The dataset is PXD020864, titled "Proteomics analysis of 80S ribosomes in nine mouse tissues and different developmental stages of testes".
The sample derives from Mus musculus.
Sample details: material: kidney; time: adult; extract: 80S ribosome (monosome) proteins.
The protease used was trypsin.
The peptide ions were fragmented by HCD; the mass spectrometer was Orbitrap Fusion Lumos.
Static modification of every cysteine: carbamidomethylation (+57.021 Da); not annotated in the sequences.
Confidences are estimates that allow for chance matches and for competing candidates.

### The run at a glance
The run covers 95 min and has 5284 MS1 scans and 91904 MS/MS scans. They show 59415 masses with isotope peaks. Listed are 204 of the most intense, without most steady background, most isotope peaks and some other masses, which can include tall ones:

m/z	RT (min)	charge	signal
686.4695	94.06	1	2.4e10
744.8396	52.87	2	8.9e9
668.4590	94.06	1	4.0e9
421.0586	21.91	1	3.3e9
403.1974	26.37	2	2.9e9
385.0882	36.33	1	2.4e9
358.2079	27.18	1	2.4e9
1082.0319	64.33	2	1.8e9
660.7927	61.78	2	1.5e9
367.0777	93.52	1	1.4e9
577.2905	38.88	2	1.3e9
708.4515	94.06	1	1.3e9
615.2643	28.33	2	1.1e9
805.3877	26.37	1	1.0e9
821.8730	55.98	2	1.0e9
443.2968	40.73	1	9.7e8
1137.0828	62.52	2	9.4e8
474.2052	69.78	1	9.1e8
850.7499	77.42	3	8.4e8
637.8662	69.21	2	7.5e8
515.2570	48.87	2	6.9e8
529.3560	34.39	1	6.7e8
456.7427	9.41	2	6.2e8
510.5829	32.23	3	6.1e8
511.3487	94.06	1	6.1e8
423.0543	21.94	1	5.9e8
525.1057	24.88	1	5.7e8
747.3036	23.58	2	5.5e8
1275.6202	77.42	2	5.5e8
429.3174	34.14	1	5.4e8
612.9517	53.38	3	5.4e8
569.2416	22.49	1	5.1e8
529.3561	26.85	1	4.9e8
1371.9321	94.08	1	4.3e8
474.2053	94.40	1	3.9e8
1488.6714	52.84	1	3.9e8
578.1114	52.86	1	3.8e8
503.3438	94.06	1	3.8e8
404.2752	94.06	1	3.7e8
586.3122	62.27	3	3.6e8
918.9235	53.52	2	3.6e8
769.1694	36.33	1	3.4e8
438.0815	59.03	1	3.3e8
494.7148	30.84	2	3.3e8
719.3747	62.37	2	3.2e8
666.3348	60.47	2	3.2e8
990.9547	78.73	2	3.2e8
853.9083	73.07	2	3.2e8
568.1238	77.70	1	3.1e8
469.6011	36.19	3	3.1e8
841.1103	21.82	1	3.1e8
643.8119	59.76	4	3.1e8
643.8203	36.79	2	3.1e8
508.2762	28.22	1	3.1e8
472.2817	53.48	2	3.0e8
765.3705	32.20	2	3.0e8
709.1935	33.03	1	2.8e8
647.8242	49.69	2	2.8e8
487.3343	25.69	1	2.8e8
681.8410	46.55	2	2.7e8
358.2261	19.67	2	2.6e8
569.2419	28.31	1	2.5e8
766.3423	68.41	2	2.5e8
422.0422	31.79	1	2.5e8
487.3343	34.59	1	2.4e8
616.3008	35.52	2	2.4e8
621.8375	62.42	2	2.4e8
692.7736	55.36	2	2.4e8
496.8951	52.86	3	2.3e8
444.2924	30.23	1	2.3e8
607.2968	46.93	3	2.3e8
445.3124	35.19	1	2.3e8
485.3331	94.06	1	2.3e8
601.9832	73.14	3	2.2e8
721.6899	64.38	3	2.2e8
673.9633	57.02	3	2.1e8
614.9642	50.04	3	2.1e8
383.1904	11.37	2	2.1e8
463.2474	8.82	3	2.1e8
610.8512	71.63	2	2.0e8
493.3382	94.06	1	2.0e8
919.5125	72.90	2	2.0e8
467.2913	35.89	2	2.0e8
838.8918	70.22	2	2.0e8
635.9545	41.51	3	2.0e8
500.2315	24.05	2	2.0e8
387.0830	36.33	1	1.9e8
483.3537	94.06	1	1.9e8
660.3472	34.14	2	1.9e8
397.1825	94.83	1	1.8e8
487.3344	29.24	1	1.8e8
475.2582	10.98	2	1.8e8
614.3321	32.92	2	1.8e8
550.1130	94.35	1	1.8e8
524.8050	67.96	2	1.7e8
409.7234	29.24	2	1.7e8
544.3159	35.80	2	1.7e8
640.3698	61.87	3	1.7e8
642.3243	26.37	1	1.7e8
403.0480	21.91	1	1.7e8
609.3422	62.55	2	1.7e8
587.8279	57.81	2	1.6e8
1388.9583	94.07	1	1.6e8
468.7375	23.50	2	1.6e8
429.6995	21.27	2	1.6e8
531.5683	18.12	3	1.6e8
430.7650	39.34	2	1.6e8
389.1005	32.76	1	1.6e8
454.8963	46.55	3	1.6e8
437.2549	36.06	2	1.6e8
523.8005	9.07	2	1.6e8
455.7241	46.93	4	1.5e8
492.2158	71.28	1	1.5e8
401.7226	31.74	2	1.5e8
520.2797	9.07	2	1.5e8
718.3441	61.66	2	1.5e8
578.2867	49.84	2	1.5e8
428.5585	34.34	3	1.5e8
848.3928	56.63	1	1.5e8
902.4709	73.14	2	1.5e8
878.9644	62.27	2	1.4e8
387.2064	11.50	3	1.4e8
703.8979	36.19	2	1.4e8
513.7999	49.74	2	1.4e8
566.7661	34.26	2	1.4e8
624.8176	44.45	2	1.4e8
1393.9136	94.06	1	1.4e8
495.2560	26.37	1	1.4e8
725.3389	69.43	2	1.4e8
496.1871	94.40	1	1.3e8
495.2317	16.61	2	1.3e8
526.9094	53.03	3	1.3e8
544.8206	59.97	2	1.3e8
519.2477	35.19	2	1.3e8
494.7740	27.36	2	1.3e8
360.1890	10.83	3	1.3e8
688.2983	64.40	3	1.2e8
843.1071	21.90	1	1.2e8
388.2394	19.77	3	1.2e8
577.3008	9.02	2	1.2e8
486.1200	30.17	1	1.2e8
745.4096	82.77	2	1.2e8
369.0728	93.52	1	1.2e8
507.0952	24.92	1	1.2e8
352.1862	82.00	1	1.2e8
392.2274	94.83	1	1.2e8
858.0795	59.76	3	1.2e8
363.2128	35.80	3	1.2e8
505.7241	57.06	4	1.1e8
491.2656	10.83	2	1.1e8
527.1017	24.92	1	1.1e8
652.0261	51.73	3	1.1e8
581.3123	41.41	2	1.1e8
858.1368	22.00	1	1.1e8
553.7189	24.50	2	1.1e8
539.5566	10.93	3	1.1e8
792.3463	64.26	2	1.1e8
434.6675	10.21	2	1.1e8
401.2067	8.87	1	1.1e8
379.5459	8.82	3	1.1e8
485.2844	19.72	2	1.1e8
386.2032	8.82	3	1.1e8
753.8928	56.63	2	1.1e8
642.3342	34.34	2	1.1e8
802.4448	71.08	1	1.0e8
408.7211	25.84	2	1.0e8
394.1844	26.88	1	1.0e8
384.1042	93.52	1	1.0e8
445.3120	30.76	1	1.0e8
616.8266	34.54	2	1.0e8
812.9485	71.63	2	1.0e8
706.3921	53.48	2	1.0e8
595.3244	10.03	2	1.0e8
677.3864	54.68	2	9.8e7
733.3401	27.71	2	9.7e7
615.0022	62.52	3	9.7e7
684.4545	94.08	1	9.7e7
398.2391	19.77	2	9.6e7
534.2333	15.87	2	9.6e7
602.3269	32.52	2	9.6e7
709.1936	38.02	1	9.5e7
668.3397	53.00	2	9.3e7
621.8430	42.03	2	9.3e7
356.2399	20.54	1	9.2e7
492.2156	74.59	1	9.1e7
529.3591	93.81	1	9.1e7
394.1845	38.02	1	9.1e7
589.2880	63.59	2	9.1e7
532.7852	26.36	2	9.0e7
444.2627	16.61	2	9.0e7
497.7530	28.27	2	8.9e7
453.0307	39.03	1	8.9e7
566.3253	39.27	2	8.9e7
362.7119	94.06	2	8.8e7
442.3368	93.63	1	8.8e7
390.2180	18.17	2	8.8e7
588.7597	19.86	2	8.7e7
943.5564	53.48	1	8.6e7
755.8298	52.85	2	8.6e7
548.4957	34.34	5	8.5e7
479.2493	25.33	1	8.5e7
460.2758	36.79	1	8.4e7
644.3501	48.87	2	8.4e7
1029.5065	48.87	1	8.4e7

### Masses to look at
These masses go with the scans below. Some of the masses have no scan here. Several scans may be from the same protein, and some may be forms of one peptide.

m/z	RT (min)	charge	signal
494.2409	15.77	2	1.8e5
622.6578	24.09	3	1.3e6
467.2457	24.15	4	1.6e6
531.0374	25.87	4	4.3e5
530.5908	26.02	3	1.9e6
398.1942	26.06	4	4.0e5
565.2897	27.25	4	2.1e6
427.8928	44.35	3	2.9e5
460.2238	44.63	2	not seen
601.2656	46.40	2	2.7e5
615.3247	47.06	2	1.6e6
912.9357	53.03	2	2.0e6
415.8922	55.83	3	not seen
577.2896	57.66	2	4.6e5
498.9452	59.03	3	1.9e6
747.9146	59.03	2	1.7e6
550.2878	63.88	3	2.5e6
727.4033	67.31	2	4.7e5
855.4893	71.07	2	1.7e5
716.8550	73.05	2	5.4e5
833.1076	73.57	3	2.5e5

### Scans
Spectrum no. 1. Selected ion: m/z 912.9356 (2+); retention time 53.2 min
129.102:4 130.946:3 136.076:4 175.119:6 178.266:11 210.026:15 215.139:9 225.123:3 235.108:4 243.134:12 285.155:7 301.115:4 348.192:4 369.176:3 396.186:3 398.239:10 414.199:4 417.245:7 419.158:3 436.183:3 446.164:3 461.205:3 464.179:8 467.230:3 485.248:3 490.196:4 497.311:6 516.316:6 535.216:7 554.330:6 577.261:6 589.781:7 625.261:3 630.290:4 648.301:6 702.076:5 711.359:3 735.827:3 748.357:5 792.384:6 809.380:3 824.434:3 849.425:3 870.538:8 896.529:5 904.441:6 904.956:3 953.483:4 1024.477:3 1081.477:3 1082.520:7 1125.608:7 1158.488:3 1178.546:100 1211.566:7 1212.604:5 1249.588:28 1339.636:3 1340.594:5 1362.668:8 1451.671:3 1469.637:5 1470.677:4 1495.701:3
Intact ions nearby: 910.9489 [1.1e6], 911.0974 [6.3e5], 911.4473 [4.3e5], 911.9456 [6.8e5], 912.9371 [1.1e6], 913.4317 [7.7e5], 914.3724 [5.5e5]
Possible identities:
* EIIEEEEEINYMKR (confidence 0.99)
From: Iodotyrosine deiodinase 1 (Iyd, Q9DCX8)
Fragment annotation: 136.076 is Y immonium, 175.119 is y1, 215.139 is a2, 225.123 is b2-H2O, 243.134 is b2, 711.359 is y5, 824.434 is y6, 904.441 is prec-NH3²⁺, 953.483 is y7, 1082.520 is y8, 1211.566 is y9, 1340.594 is y10, 1451.671 is y11-H2O, 1469.637 is y11

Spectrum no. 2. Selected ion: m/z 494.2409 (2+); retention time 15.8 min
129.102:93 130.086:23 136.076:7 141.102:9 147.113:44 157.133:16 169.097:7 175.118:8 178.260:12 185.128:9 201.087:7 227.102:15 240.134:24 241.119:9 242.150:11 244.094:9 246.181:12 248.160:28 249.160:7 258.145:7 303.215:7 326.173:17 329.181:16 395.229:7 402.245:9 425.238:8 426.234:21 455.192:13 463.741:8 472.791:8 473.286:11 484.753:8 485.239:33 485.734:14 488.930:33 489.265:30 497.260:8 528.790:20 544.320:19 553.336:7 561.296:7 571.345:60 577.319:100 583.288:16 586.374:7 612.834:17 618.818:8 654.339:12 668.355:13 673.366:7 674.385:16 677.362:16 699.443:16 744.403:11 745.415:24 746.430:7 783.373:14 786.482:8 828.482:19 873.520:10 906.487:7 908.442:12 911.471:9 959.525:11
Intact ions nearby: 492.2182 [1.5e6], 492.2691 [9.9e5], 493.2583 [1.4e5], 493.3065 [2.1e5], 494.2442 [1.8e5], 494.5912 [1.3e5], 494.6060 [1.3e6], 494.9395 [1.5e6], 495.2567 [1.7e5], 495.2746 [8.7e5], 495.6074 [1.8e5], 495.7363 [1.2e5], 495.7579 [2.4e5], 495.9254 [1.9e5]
Possible identities:
* QDAEAAINR (confidence 0.55)
* AEGDAAALNR (confidence 0.20)
The evidence is split between these peptides.
From: Ferritin heavy chain (Fth1, P09528), if the peptide is right
Fragment annotation, assuming the first: 175.118 is y1, 244.094 is b2, 402.245 is y3, 473.286 is y4, 485.239 is prec-H2O²⁺, 485.734 is prec-NH3²⁺, 544.320 is y5, 673.366 is y6, 744.403 is y7

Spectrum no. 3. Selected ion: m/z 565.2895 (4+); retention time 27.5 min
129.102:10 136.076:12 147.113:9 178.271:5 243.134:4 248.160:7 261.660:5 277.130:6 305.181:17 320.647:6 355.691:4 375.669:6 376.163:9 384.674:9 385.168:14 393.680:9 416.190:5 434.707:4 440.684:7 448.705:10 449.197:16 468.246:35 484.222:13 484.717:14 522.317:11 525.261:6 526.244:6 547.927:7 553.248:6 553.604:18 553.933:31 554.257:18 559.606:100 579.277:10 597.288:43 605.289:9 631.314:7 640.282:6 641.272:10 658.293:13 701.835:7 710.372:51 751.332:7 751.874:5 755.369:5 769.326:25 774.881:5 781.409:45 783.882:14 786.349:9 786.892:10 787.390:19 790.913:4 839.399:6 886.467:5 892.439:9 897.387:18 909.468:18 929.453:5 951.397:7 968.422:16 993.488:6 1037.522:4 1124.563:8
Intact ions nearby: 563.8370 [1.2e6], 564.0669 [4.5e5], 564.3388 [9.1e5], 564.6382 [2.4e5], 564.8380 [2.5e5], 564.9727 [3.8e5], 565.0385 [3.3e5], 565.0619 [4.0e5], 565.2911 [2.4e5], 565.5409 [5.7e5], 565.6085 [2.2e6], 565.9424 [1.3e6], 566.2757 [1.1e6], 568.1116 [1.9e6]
Possible identities:
* ADLSLVDALTEPPPEIEGEIK plus a sodium ion in place of a proton (+21.982 Da), site not determined (confidence 0.40)
From: Microtubule-associated protein 4 (Map4, P27546), if the peptide is right
Fragment annotation: 129.102 is y1-H2O, 147.113 is y1, 355.691 is y6²⁺, 468.246 is y4, 579.277 is y5-H2O, 597.288 is y5, 710.372 is y6

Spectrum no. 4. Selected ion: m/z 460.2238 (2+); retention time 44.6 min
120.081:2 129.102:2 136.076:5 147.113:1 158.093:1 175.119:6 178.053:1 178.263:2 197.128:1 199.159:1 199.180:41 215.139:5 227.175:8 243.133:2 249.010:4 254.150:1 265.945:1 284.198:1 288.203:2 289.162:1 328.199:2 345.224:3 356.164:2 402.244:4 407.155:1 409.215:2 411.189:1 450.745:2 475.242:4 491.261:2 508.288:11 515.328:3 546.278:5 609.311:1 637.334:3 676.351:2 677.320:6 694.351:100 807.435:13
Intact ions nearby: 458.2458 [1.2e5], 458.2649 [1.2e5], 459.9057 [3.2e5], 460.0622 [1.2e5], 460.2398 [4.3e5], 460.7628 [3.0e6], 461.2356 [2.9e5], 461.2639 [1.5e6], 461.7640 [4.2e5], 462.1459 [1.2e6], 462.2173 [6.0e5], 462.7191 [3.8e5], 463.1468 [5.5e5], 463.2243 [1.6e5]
Possible identities:
* ELMAWNR (confidence 0.90)
From: Small ribosomal subunit protein mS26 (Mrps26, Q80ZS3)
Fragment annotation: 158.093 is y1-NH3, 175.119 is y1, 215.139 is a2, 243.133 is b2, 289.162 is y2, 356.164 is b3-H2O, 475.242 is y3, 546.278 is y4, 677.320 is y5
Likely co-fragmented peptide: LIGEYGLR/2 at m/z 460.76, with 227.175 is b2, 284.198 is b3, 288.203 is y2, 345.224 is y3, 508.288 is y4, 637.334 is y5, 694.351 is y6, 807.435 is y7

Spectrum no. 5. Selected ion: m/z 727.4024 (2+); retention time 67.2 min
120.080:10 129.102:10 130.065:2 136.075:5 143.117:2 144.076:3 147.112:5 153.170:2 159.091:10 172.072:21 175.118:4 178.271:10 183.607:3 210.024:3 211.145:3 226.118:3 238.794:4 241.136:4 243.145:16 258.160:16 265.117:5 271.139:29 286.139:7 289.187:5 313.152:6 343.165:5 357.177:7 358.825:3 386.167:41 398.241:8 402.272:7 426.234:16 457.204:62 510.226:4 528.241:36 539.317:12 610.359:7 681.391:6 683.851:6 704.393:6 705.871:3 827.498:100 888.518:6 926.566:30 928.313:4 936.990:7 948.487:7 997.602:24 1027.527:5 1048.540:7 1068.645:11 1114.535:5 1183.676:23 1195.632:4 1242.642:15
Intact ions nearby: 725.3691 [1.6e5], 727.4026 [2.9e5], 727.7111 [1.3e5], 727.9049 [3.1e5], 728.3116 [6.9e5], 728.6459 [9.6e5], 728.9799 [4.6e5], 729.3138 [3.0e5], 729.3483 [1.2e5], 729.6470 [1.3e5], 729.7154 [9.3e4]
Possible identities:
* [+43.0058]-GAVDAAVPTNIIAAK (confidence 0.90)
From: V-type proton ATPase subunit H (Atp6v1h, Q8BVE3)
Fragment annotation: 129.102 is y1-H2O, 144.076 is a2, 147.112 is y1, 172.072 is b2, 243.145 is a3, 271.139 is b3, 286.139 is int. AVD, 289.187 is y3, 313.152 is int. PTN, 357.177 is int. AVDA, 386.167 is b4, 402.272 is y4, 426.234 is int. PTNI, 457.204 is b5, 510.226 is b6-H2O, 528.241 is b6, 539.317 is int. PTNII, 610.359 is int. PTNIIA, 827.498 is y8, 926.566 is y9, 997.602 is y10, 1068.645 is y11, 1183.676 is y12

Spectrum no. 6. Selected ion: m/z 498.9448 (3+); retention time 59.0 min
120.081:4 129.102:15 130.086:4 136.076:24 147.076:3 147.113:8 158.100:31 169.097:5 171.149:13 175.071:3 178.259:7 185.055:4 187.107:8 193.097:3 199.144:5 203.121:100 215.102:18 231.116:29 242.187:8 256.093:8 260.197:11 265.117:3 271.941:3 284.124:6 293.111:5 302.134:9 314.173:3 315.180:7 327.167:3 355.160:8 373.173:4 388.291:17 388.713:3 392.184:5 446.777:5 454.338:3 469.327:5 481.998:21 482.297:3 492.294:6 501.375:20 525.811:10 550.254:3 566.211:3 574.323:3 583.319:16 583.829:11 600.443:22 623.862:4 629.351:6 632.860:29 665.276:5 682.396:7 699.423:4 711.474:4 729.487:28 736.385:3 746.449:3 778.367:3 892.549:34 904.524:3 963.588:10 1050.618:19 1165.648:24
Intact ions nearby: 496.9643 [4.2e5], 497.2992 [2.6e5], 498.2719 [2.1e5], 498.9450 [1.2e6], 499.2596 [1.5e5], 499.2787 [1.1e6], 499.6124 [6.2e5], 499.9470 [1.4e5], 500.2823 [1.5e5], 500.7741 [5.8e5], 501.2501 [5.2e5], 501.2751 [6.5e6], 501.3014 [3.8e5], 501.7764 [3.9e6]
Possible identities:
* MVVDSAYEVIKLK (confidence 0.99)
From: L-lactate dehydrogenase B chain (Ldhb, P16125)
Fragment annotation: 129.102 is y1-H2O, 130.086 is y1-NH3, 136.076 is Y immonium, 147.113 is y1, 171.149 is int. VV-CO, 187.107 is int. VD-CO, 199.144 is int. VV, 203.121 is a2, 215.102 is int. VD, 231.116 is b2, 242.187 is y2-H2O, 260.197 is y2, 265.117 is int. YE-CO, 284.124 is int. VDS-H2O, 293.111 is int. YE, 302.134 is int. VDS, 314.173 is int. VVD, 373.173 is int. VDSA, 388.291 is y3, 392.184 is int. YEV, 446.777 is y7²⁺, 454.338 is int. VIKL, 482.297 is y8²⁺, 501.375 is y4, 525.811 is y9²⁺, 574.323 is y10-H2O²⁺, 600.443 is y5, 632.860 is y11²⁺, 682.396 is y12²⁺, 711.474 is y6-H2O, 729.487 is y6, 892.549 is y7, 963.588 is y8, 1050.618 is y9, 1165.648 is y10

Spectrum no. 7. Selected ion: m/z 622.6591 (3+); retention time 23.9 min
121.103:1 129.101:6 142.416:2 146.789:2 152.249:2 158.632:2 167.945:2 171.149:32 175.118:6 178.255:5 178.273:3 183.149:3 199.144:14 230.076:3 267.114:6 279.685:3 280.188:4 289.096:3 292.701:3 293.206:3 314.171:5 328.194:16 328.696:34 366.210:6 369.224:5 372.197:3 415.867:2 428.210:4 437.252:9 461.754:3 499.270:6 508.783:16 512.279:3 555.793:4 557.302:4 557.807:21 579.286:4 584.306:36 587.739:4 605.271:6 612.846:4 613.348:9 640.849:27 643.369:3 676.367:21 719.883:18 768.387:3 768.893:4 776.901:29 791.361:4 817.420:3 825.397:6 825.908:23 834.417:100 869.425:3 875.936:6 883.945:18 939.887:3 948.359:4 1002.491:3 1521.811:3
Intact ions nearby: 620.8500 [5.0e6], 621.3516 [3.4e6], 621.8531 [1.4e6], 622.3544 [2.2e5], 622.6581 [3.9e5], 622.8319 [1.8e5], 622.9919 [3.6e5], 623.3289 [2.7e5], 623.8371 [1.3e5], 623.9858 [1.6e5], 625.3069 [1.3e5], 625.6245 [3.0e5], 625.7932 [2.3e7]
Possible identities:
* VVDNSALGSTPYHRPPR (confidence 0.99)
From: Large ribosomal subunit protein uL14m (Mrpl14, Q9D1I6)
Fragment annotation: 171.149 is a2, 175.118 is y1, 199.144 is b2, 230.076 is int. DN, 314.171 is b3, 369.224 is y3, 428.210 is b4, 461.754 is y7²⁺, 512.279 is y8²⁺, 555.793 is y9²⁺, 584.306 is y10²⁺, 640.849 is y11²⁺, 676.367 is y12²⁺, 719.883 is y13²⁺, 768.387 is y14-NH3²⁺, 768.893 is y14-NH3²⁺ M+1, 776.901 is y14²⁺, 825.908 is y15-NH3²⁺, 834.417 is y15²⁺, 883.945 is y16²⁺

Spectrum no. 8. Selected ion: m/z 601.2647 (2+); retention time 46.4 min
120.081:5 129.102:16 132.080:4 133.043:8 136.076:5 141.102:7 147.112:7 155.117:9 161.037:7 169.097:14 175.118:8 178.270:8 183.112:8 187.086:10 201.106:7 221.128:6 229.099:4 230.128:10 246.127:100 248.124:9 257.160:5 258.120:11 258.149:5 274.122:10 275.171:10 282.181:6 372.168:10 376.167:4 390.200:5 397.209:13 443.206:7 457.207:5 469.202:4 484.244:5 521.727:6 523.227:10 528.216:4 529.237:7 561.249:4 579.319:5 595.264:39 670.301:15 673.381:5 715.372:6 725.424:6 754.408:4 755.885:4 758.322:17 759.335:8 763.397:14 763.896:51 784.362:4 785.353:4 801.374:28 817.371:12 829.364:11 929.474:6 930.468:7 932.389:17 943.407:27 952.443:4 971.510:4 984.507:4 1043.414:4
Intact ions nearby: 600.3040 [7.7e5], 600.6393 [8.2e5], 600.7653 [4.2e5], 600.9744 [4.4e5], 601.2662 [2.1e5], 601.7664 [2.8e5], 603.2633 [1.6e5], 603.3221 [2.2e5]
Possible identities: no peptide assigned
Several fragments fit a peptide of similar m/z: AWNAYPYCR/2 at m/z 600.77, with 175.118 is y1, 372.168 is b3, 443.206 is b4, 595.264 is y4, 829.364 is y6, 943.407 is y7

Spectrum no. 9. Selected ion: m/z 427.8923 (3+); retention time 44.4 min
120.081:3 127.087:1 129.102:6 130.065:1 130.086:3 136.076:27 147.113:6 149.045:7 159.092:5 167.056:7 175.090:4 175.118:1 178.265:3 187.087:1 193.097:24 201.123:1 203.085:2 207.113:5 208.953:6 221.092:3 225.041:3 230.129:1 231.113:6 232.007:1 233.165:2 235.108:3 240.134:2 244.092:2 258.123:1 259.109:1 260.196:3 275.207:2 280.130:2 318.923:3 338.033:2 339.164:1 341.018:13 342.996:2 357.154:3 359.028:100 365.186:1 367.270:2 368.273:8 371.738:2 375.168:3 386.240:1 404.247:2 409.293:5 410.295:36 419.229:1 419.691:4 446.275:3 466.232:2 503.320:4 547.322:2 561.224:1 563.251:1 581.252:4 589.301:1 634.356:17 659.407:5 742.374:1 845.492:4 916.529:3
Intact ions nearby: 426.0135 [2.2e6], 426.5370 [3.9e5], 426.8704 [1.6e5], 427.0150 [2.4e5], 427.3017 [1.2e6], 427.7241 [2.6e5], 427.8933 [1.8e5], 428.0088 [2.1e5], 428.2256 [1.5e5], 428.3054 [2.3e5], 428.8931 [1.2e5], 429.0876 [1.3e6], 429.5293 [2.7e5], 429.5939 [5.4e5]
Possible identities:
* YAMAWGVVEKK (confidence 0.99)
From: Serine beta-lactamase-like protein LACTB, mitochondrial (Lactb, Q9EP89)
Fragment annotation: 129.102 is y1-H2O, 130.086 is y1-NH3, 136.076 is Y immonium, 147.113 is y1, 159.092 is W immonium, 207.113 is a2, 235.108 is b2, 275.207 is y2, 386.240 is y3-H2O, 404.247 is y3, 503.320 is y4, 659.407 is y6, 845.492 is y7, 916.529 is y8

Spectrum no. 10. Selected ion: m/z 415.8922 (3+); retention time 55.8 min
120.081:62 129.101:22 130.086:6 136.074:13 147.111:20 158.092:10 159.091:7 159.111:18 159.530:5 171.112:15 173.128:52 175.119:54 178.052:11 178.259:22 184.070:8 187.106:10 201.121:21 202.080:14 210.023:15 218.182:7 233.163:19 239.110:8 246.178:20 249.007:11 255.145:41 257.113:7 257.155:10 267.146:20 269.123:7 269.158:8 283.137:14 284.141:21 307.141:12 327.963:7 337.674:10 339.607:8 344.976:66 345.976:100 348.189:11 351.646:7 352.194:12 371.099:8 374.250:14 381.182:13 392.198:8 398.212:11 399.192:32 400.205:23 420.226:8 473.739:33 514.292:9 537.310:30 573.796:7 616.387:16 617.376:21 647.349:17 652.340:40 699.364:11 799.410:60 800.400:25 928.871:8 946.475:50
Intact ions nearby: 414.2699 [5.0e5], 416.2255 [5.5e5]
Possible identities:
* VSIFFDYAKR (confidence 0.99)
From: V-type proton ATPase subunit H (Atp6v1h, Q8BVE3)
Fragment annotation: 120.081 is F immonium, 136.074 is Y immonium, 158.092 is y1-NH3, 159.111 is a2, 175.119 is y1, 187.106 is b2, 269.158 is y4²⁺, 348.189 is int. SIF, 374.250 is y3, 400.205 is y6²⁺, 473.739 is y7²⁺, 537.310 is y4, 573.796 is y9²⁺, 652.340 is y5, 799.410 is y6, 946.475 is y7

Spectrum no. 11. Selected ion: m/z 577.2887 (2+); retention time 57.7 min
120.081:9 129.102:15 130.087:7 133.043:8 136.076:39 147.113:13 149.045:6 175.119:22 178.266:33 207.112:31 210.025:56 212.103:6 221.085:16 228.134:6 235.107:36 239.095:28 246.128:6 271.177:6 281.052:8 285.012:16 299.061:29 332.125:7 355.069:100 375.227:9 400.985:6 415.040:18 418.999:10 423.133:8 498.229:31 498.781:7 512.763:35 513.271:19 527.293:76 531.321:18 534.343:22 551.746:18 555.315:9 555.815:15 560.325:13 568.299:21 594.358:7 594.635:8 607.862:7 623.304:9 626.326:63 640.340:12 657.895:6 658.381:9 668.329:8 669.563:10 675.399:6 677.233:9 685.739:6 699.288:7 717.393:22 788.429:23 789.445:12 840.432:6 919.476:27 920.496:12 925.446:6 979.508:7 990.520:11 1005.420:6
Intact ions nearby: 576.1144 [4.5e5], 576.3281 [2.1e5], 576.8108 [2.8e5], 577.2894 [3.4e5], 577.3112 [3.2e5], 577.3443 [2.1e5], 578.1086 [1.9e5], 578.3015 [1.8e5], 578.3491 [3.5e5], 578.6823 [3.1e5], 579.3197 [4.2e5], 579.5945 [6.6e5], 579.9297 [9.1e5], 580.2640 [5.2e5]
Relative to scan 9, this peptide measures about 128.09 Da lighter. Shared peaks include scan 9's b2 and y1. Shifted by that mass: that scan's y4 to 375.227 (y3 here), y6 to 531.321 (y5 here), y7 to 717.393 (y6 here), y8 to 788.429 (y7 here).
Possible identities:
* YAMAWGVVEK (confidence 0.99)
From: Serine beta-lactamase-like protein LACTB, mitochondrial (Lactb, Q9EP89)
Fragment annotation: 129.102 is y1-H2O, 130.087 is y1-NH3, 136.076 is Y immonium, 147.113 is y1, 207.112 is a2, 235.107 is b2, 375.227 is y3, 531.321 is y5, 717.393 is y6, 788.429 is y7, 919.476 is y8, 990.520 is y9

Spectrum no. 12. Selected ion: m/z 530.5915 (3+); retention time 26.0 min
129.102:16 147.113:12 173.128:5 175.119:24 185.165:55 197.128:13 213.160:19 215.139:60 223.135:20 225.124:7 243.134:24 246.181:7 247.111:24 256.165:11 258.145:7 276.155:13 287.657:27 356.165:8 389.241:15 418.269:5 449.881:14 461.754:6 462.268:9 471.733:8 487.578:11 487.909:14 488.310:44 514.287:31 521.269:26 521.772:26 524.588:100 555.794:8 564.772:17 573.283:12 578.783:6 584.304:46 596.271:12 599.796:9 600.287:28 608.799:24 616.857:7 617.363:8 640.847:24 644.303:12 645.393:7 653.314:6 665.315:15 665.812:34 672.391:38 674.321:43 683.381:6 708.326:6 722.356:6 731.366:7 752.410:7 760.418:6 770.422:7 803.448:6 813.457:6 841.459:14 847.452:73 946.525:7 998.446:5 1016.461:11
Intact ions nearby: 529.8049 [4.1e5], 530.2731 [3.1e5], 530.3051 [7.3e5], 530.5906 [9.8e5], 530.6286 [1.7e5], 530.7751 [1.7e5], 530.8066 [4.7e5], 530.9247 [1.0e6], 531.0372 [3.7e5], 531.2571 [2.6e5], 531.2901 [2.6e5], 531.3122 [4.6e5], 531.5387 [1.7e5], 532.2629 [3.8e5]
Possible identities:
* ELMAWNRDENRR (confidence 0.99)
From: Small ribosomal subunit protein mS26 (Mrps26, Q80ZS3)
Fragment annotation: 175.119 is y1, 215.139 is a2, 223.135 is y3²⁺, 225.124 is b2-H2O, 243.134 is b2, 287.657 is y4²⁺, 356.165 is b3-H2O, 449.881 is y10³⁺, 471.733 is y7-NH3²⁺, 487.578 is y11³⁺, 487.909 is y11³⁺ M+1, 524.588 is prec-H2O³⁺, 564.772 is y8-NH3²⁺, 573.283 is y8²⁺, 599.796 is y9-H2O²⁺, 600.287 is y9-NH3²⁺, 608.799 is y9²⁺, 665.315 is y10-H2O²⁺, 665.812 is y10-NH3²⁺, 674.321 is y10²⁺, 708.326 is b11²⁺, 998.446 is b8-H2O, 1016.461 is b8
Likely co-fragmented peptide: LVSDVQTAVK/2 at m/z 530.31, with 147.113 is y1, 213.160 is b2, 246.181 is y2, 418.269 is y4, 514.287 is b5, 645.393 is y6, 760.418 is y7, 847.452 is y8, 946.525 is y9

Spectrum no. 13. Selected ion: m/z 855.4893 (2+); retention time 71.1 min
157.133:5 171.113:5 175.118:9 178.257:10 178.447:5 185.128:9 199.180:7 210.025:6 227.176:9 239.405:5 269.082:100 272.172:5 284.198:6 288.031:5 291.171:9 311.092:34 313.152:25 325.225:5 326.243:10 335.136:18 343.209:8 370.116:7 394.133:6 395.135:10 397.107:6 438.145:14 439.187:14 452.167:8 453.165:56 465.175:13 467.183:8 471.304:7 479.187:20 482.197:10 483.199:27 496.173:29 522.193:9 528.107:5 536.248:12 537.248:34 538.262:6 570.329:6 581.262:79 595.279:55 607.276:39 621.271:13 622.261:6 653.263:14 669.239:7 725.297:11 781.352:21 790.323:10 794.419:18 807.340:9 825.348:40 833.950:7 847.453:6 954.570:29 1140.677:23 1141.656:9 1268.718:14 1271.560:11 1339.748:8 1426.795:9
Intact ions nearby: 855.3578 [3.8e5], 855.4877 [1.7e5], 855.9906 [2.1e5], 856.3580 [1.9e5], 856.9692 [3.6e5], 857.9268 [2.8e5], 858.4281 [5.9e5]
Possible identities:
* ALVSAQWVAEALKAPR (confidence 0.90)
From: 3-mercaptopyruvate sulfurtransferase (Mpst, Q99J99)
Fragment annotation: 157.133 is a2, 175.118 is y1, 185.128 is b2, 272.172 is y2, 284.198 is b3, 343.209 is y3, 471.304 is y4, 570.329 is b6, 954.570 is y9, 1268.718 is y11, 1339.748 is y12, 1426.795 is y13

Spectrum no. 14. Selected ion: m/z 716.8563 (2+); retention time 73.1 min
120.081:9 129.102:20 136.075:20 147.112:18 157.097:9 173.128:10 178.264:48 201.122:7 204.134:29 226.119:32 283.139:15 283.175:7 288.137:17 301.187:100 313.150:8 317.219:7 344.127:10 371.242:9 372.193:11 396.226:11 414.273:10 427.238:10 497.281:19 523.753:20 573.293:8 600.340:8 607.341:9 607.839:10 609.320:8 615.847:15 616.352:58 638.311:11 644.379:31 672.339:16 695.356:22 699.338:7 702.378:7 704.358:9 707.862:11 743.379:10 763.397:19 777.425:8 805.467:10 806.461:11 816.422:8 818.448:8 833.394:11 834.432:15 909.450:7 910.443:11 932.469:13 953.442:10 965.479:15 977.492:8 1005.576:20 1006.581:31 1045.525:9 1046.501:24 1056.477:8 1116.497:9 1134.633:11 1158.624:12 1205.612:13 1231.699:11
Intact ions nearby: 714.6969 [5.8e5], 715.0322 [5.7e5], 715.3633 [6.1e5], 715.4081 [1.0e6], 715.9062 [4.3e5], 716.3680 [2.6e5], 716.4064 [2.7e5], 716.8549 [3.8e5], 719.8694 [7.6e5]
Possible identities:
* [+43.0058]-LMVHNWEYLGK (confidence 0.80)
From: V-type proton ATPase subunit H (Atp6v1h, Q8BVE3), if the peptide is right
Fragment annotation: 129.102 is a1, 136.075 is Y immonium, 147.112 is y1, 157.097 is b1, 204.134 is y2, 288.137 is b2, 317.219 is y3, 523.753 is y8²⁺, 573.293 is y9²⁺, 609.320 is y5, 638.311 is b5, 707.862 is prec-H2O²⁺, 909.450 is y7, 953.442 is b7, 1046.501 is y8, 1116.497 is b8

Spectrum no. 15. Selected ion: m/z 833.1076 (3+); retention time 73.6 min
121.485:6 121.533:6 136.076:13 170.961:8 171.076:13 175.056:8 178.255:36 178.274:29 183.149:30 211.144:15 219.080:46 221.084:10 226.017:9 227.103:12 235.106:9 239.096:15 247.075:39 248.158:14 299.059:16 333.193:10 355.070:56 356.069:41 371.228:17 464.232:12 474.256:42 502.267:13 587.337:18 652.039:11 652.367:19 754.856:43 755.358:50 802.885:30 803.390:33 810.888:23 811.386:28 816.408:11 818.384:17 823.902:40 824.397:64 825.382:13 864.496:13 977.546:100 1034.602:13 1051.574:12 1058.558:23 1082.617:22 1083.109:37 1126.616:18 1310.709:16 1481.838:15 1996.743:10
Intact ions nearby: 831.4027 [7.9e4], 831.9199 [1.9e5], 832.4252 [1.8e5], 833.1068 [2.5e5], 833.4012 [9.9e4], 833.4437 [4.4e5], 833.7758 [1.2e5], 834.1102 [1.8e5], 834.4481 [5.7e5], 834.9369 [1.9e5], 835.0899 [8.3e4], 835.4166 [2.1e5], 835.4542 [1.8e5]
Possible identities:
* DMSPLPESEVTLGKDVVILPETK (confidence 0.90)
From: Microtubule-associated protein 4 (Map4, P27546)
Fragment annotation: 219.080 is a2, 247.075 is b2, 248.158 is y2, 371.228 is int. VTLG, 474.256 is y4, 587.337 is y5, 864.496 is y16²⁺, 977.546 is y18²⁺, 1082.617 is y20²⁺

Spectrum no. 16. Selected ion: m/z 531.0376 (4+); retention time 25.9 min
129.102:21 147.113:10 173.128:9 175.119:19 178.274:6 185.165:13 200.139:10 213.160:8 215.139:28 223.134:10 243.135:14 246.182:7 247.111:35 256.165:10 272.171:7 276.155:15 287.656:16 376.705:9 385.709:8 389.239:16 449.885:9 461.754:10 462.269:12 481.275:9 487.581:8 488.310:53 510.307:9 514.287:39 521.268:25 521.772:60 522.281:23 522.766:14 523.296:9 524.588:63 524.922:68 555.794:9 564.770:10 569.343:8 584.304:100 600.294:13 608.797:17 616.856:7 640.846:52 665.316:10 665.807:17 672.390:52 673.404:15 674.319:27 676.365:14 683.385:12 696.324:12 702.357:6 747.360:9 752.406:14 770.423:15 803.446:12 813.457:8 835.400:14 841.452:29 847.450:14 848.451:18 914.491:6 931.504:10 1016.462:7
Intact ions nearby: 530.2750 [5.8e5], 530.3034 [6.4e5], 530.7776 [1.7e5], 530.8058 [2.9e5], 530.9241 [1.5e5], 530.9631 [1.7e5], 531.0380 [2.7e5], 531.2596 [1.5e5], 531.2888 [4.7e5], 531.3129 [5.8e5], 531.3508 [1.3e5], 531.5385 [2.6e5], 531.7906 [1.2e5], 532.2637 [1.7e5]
Compared with scan 7, the neutral mass is about 255.17 Da heavier. Shared peaks include that scan's y1, y7²⁺, y9²⁺, y10²⁺, y11²⁺ and y12²⁺. Shifted by that mass: that scan's b3 to 569.343 (b5 here), b4 to 683.385 (b6 here).
Possible identities:
* VRVVDNSALGSTPYHRPPR (confidence 0.99)
From: Large ribosomal subunit protein uL14m (Mrpl14, Q9D1I6)
Fragment annotation: 175.119 is y1, 272.171 is y2, 376.705 is b7-H2O²⁺, 385.709 is b7²⁺, 461.754 is y7²⁺, 555.794 is y9²⁺, 569.343 is b5, 584.304 is y10²⁺, 640.846 is y11²⁺, 676.365 is y12²⁺, 683.385 is b6, 752.406 is b7-H2O, 770.423 is b7, 813.457 is a8, 841.452 is b8

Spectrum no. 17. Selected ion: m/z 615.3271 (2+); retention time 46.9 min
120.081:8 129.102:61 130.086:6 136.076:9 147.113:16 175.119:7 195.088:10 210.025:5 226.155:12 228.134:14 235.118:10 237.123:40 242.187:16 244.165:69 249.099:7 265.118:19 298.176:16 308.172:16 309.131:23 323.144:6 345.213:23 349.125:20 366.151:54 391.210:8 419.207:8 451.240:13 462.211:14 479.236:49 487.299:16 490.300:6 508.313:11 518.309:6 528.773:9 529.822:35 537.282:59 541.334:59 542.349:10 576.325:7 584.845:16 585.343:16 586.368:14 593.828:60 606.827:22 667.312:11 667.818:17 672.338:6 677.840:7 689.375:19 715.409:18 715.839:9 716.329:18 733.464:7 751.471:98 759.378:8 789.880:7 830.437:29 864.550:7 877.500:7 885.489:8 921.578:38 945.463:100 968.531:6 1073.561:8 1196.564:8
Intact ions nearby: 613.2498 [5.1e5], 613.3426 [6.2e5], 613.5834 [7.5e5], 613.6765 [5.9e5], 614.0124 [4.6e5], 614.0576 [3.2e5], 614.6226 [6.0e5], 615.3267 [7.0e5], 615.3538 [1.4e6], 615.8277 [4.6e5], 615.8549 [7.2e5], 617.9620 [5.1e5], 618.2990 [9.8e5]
Possible identities:
* [+43.0058]-LKDDEVAQLR (confidence 0.85)
From: L-lactate dehydrogenase B chain (Ldhb, P16125)
Fragment annotation: 129.102 is a1, 175.119 is y1, 487.299 is y4, 528.773 is y9-NH3²⁺, 537.282 is y9²⁺, 586.368 is y5, 715.409 is y6, 830.437 is y7, 945.463 is y8, 1073.561 is y9

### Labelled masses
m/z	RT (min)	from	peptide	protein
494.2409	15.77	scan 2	QDAEAAINR (uncertain)	Fth1, if the peptide is right
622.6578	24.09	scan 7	VVDNSALGSTPYHRPPR	Mrpl14
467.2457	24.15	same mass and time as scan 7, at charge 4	VVDNSALGSTPYHRPPR	Mrpl14
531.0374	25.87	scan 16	VRVVDNSALGSTPYHRPPR	Mrpl14
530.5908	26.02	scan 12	ELMAWNRDENRR	Mrps26
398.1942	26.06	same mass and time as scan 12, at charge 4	ELMAWNRDENRR	Mrps26
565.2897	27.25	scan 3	ADLSLVDALTEPPPEIEGEIK with a sodium ion in place of a proton (+21.982 Da) (unlocalised) (only a guess)	Map4, if the peptide is right
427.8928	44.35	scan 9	YAMAWGVVEKK	Lactb
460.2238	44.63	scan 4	ELMAWNR	Mrps26
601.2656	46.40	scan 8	unassigned	-
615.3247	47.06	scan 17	[+43.0058]-LKDDEVAQLR	Ldhb
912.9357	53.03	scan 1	EIIEEEEEINYMKR	Iyd
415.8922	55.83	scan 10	VSIFFDYAKR	Atp6v1h
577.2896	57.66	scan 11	YAMAWGVVEK	Lactb
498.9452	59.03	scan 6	MVVDSAYEVIKLK	Ldhb
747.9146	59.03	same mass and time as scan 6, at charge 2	MVVDSAYEVIKLK	Ldhb
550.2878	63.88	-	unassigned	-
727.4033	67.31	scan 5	[+43.0058]-GAVDAAVPTNIIAAK	Atp6v1h
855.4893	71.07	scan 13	ALVSAQWVAEALKAPR	Mpst
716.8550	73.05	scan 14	[+43.0058]-LMVHNWEYLGK (uncertain)	Atp6v1h, if the peptide is right
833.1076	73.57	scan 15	DMSPLPESEVTLGKDVVILPETK	Map4

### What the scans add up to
- Scans 4 and 12: 2 peptides of Small ribosomal subunit protein mS26 (Mrps26, Q80ZS3). These scans cover residues 104-115 of its 200 residues.
- Scans 5 and 10: 2 peptides of V-type proton ATPase subunit H (Atp6v1h, Q8BVE3). These scans cover residues 8-22 and 108-117 of its 483 residues. Scan 14 may belong here too.
- Scans 6 and 17: 2 peptides of L-lactate dehydrogenase B chain (Ldhb, P16125). These scans cover residues 234-246 and 309-318 of its 334 residues.
- Scans 7 and 16: 2 peptides of Large ribosomal subunit protein uL14m (Mrpl14, Q9D1I6). These scans cover residues 38-56 of its 145 residues.
- Scans 9 and 11: 2 peptides of Serine beta-lactamase-like protein LACTB, mitochondrial (Lactb, Q9EP89). These scans cover residues 464-474 of its 551 residues.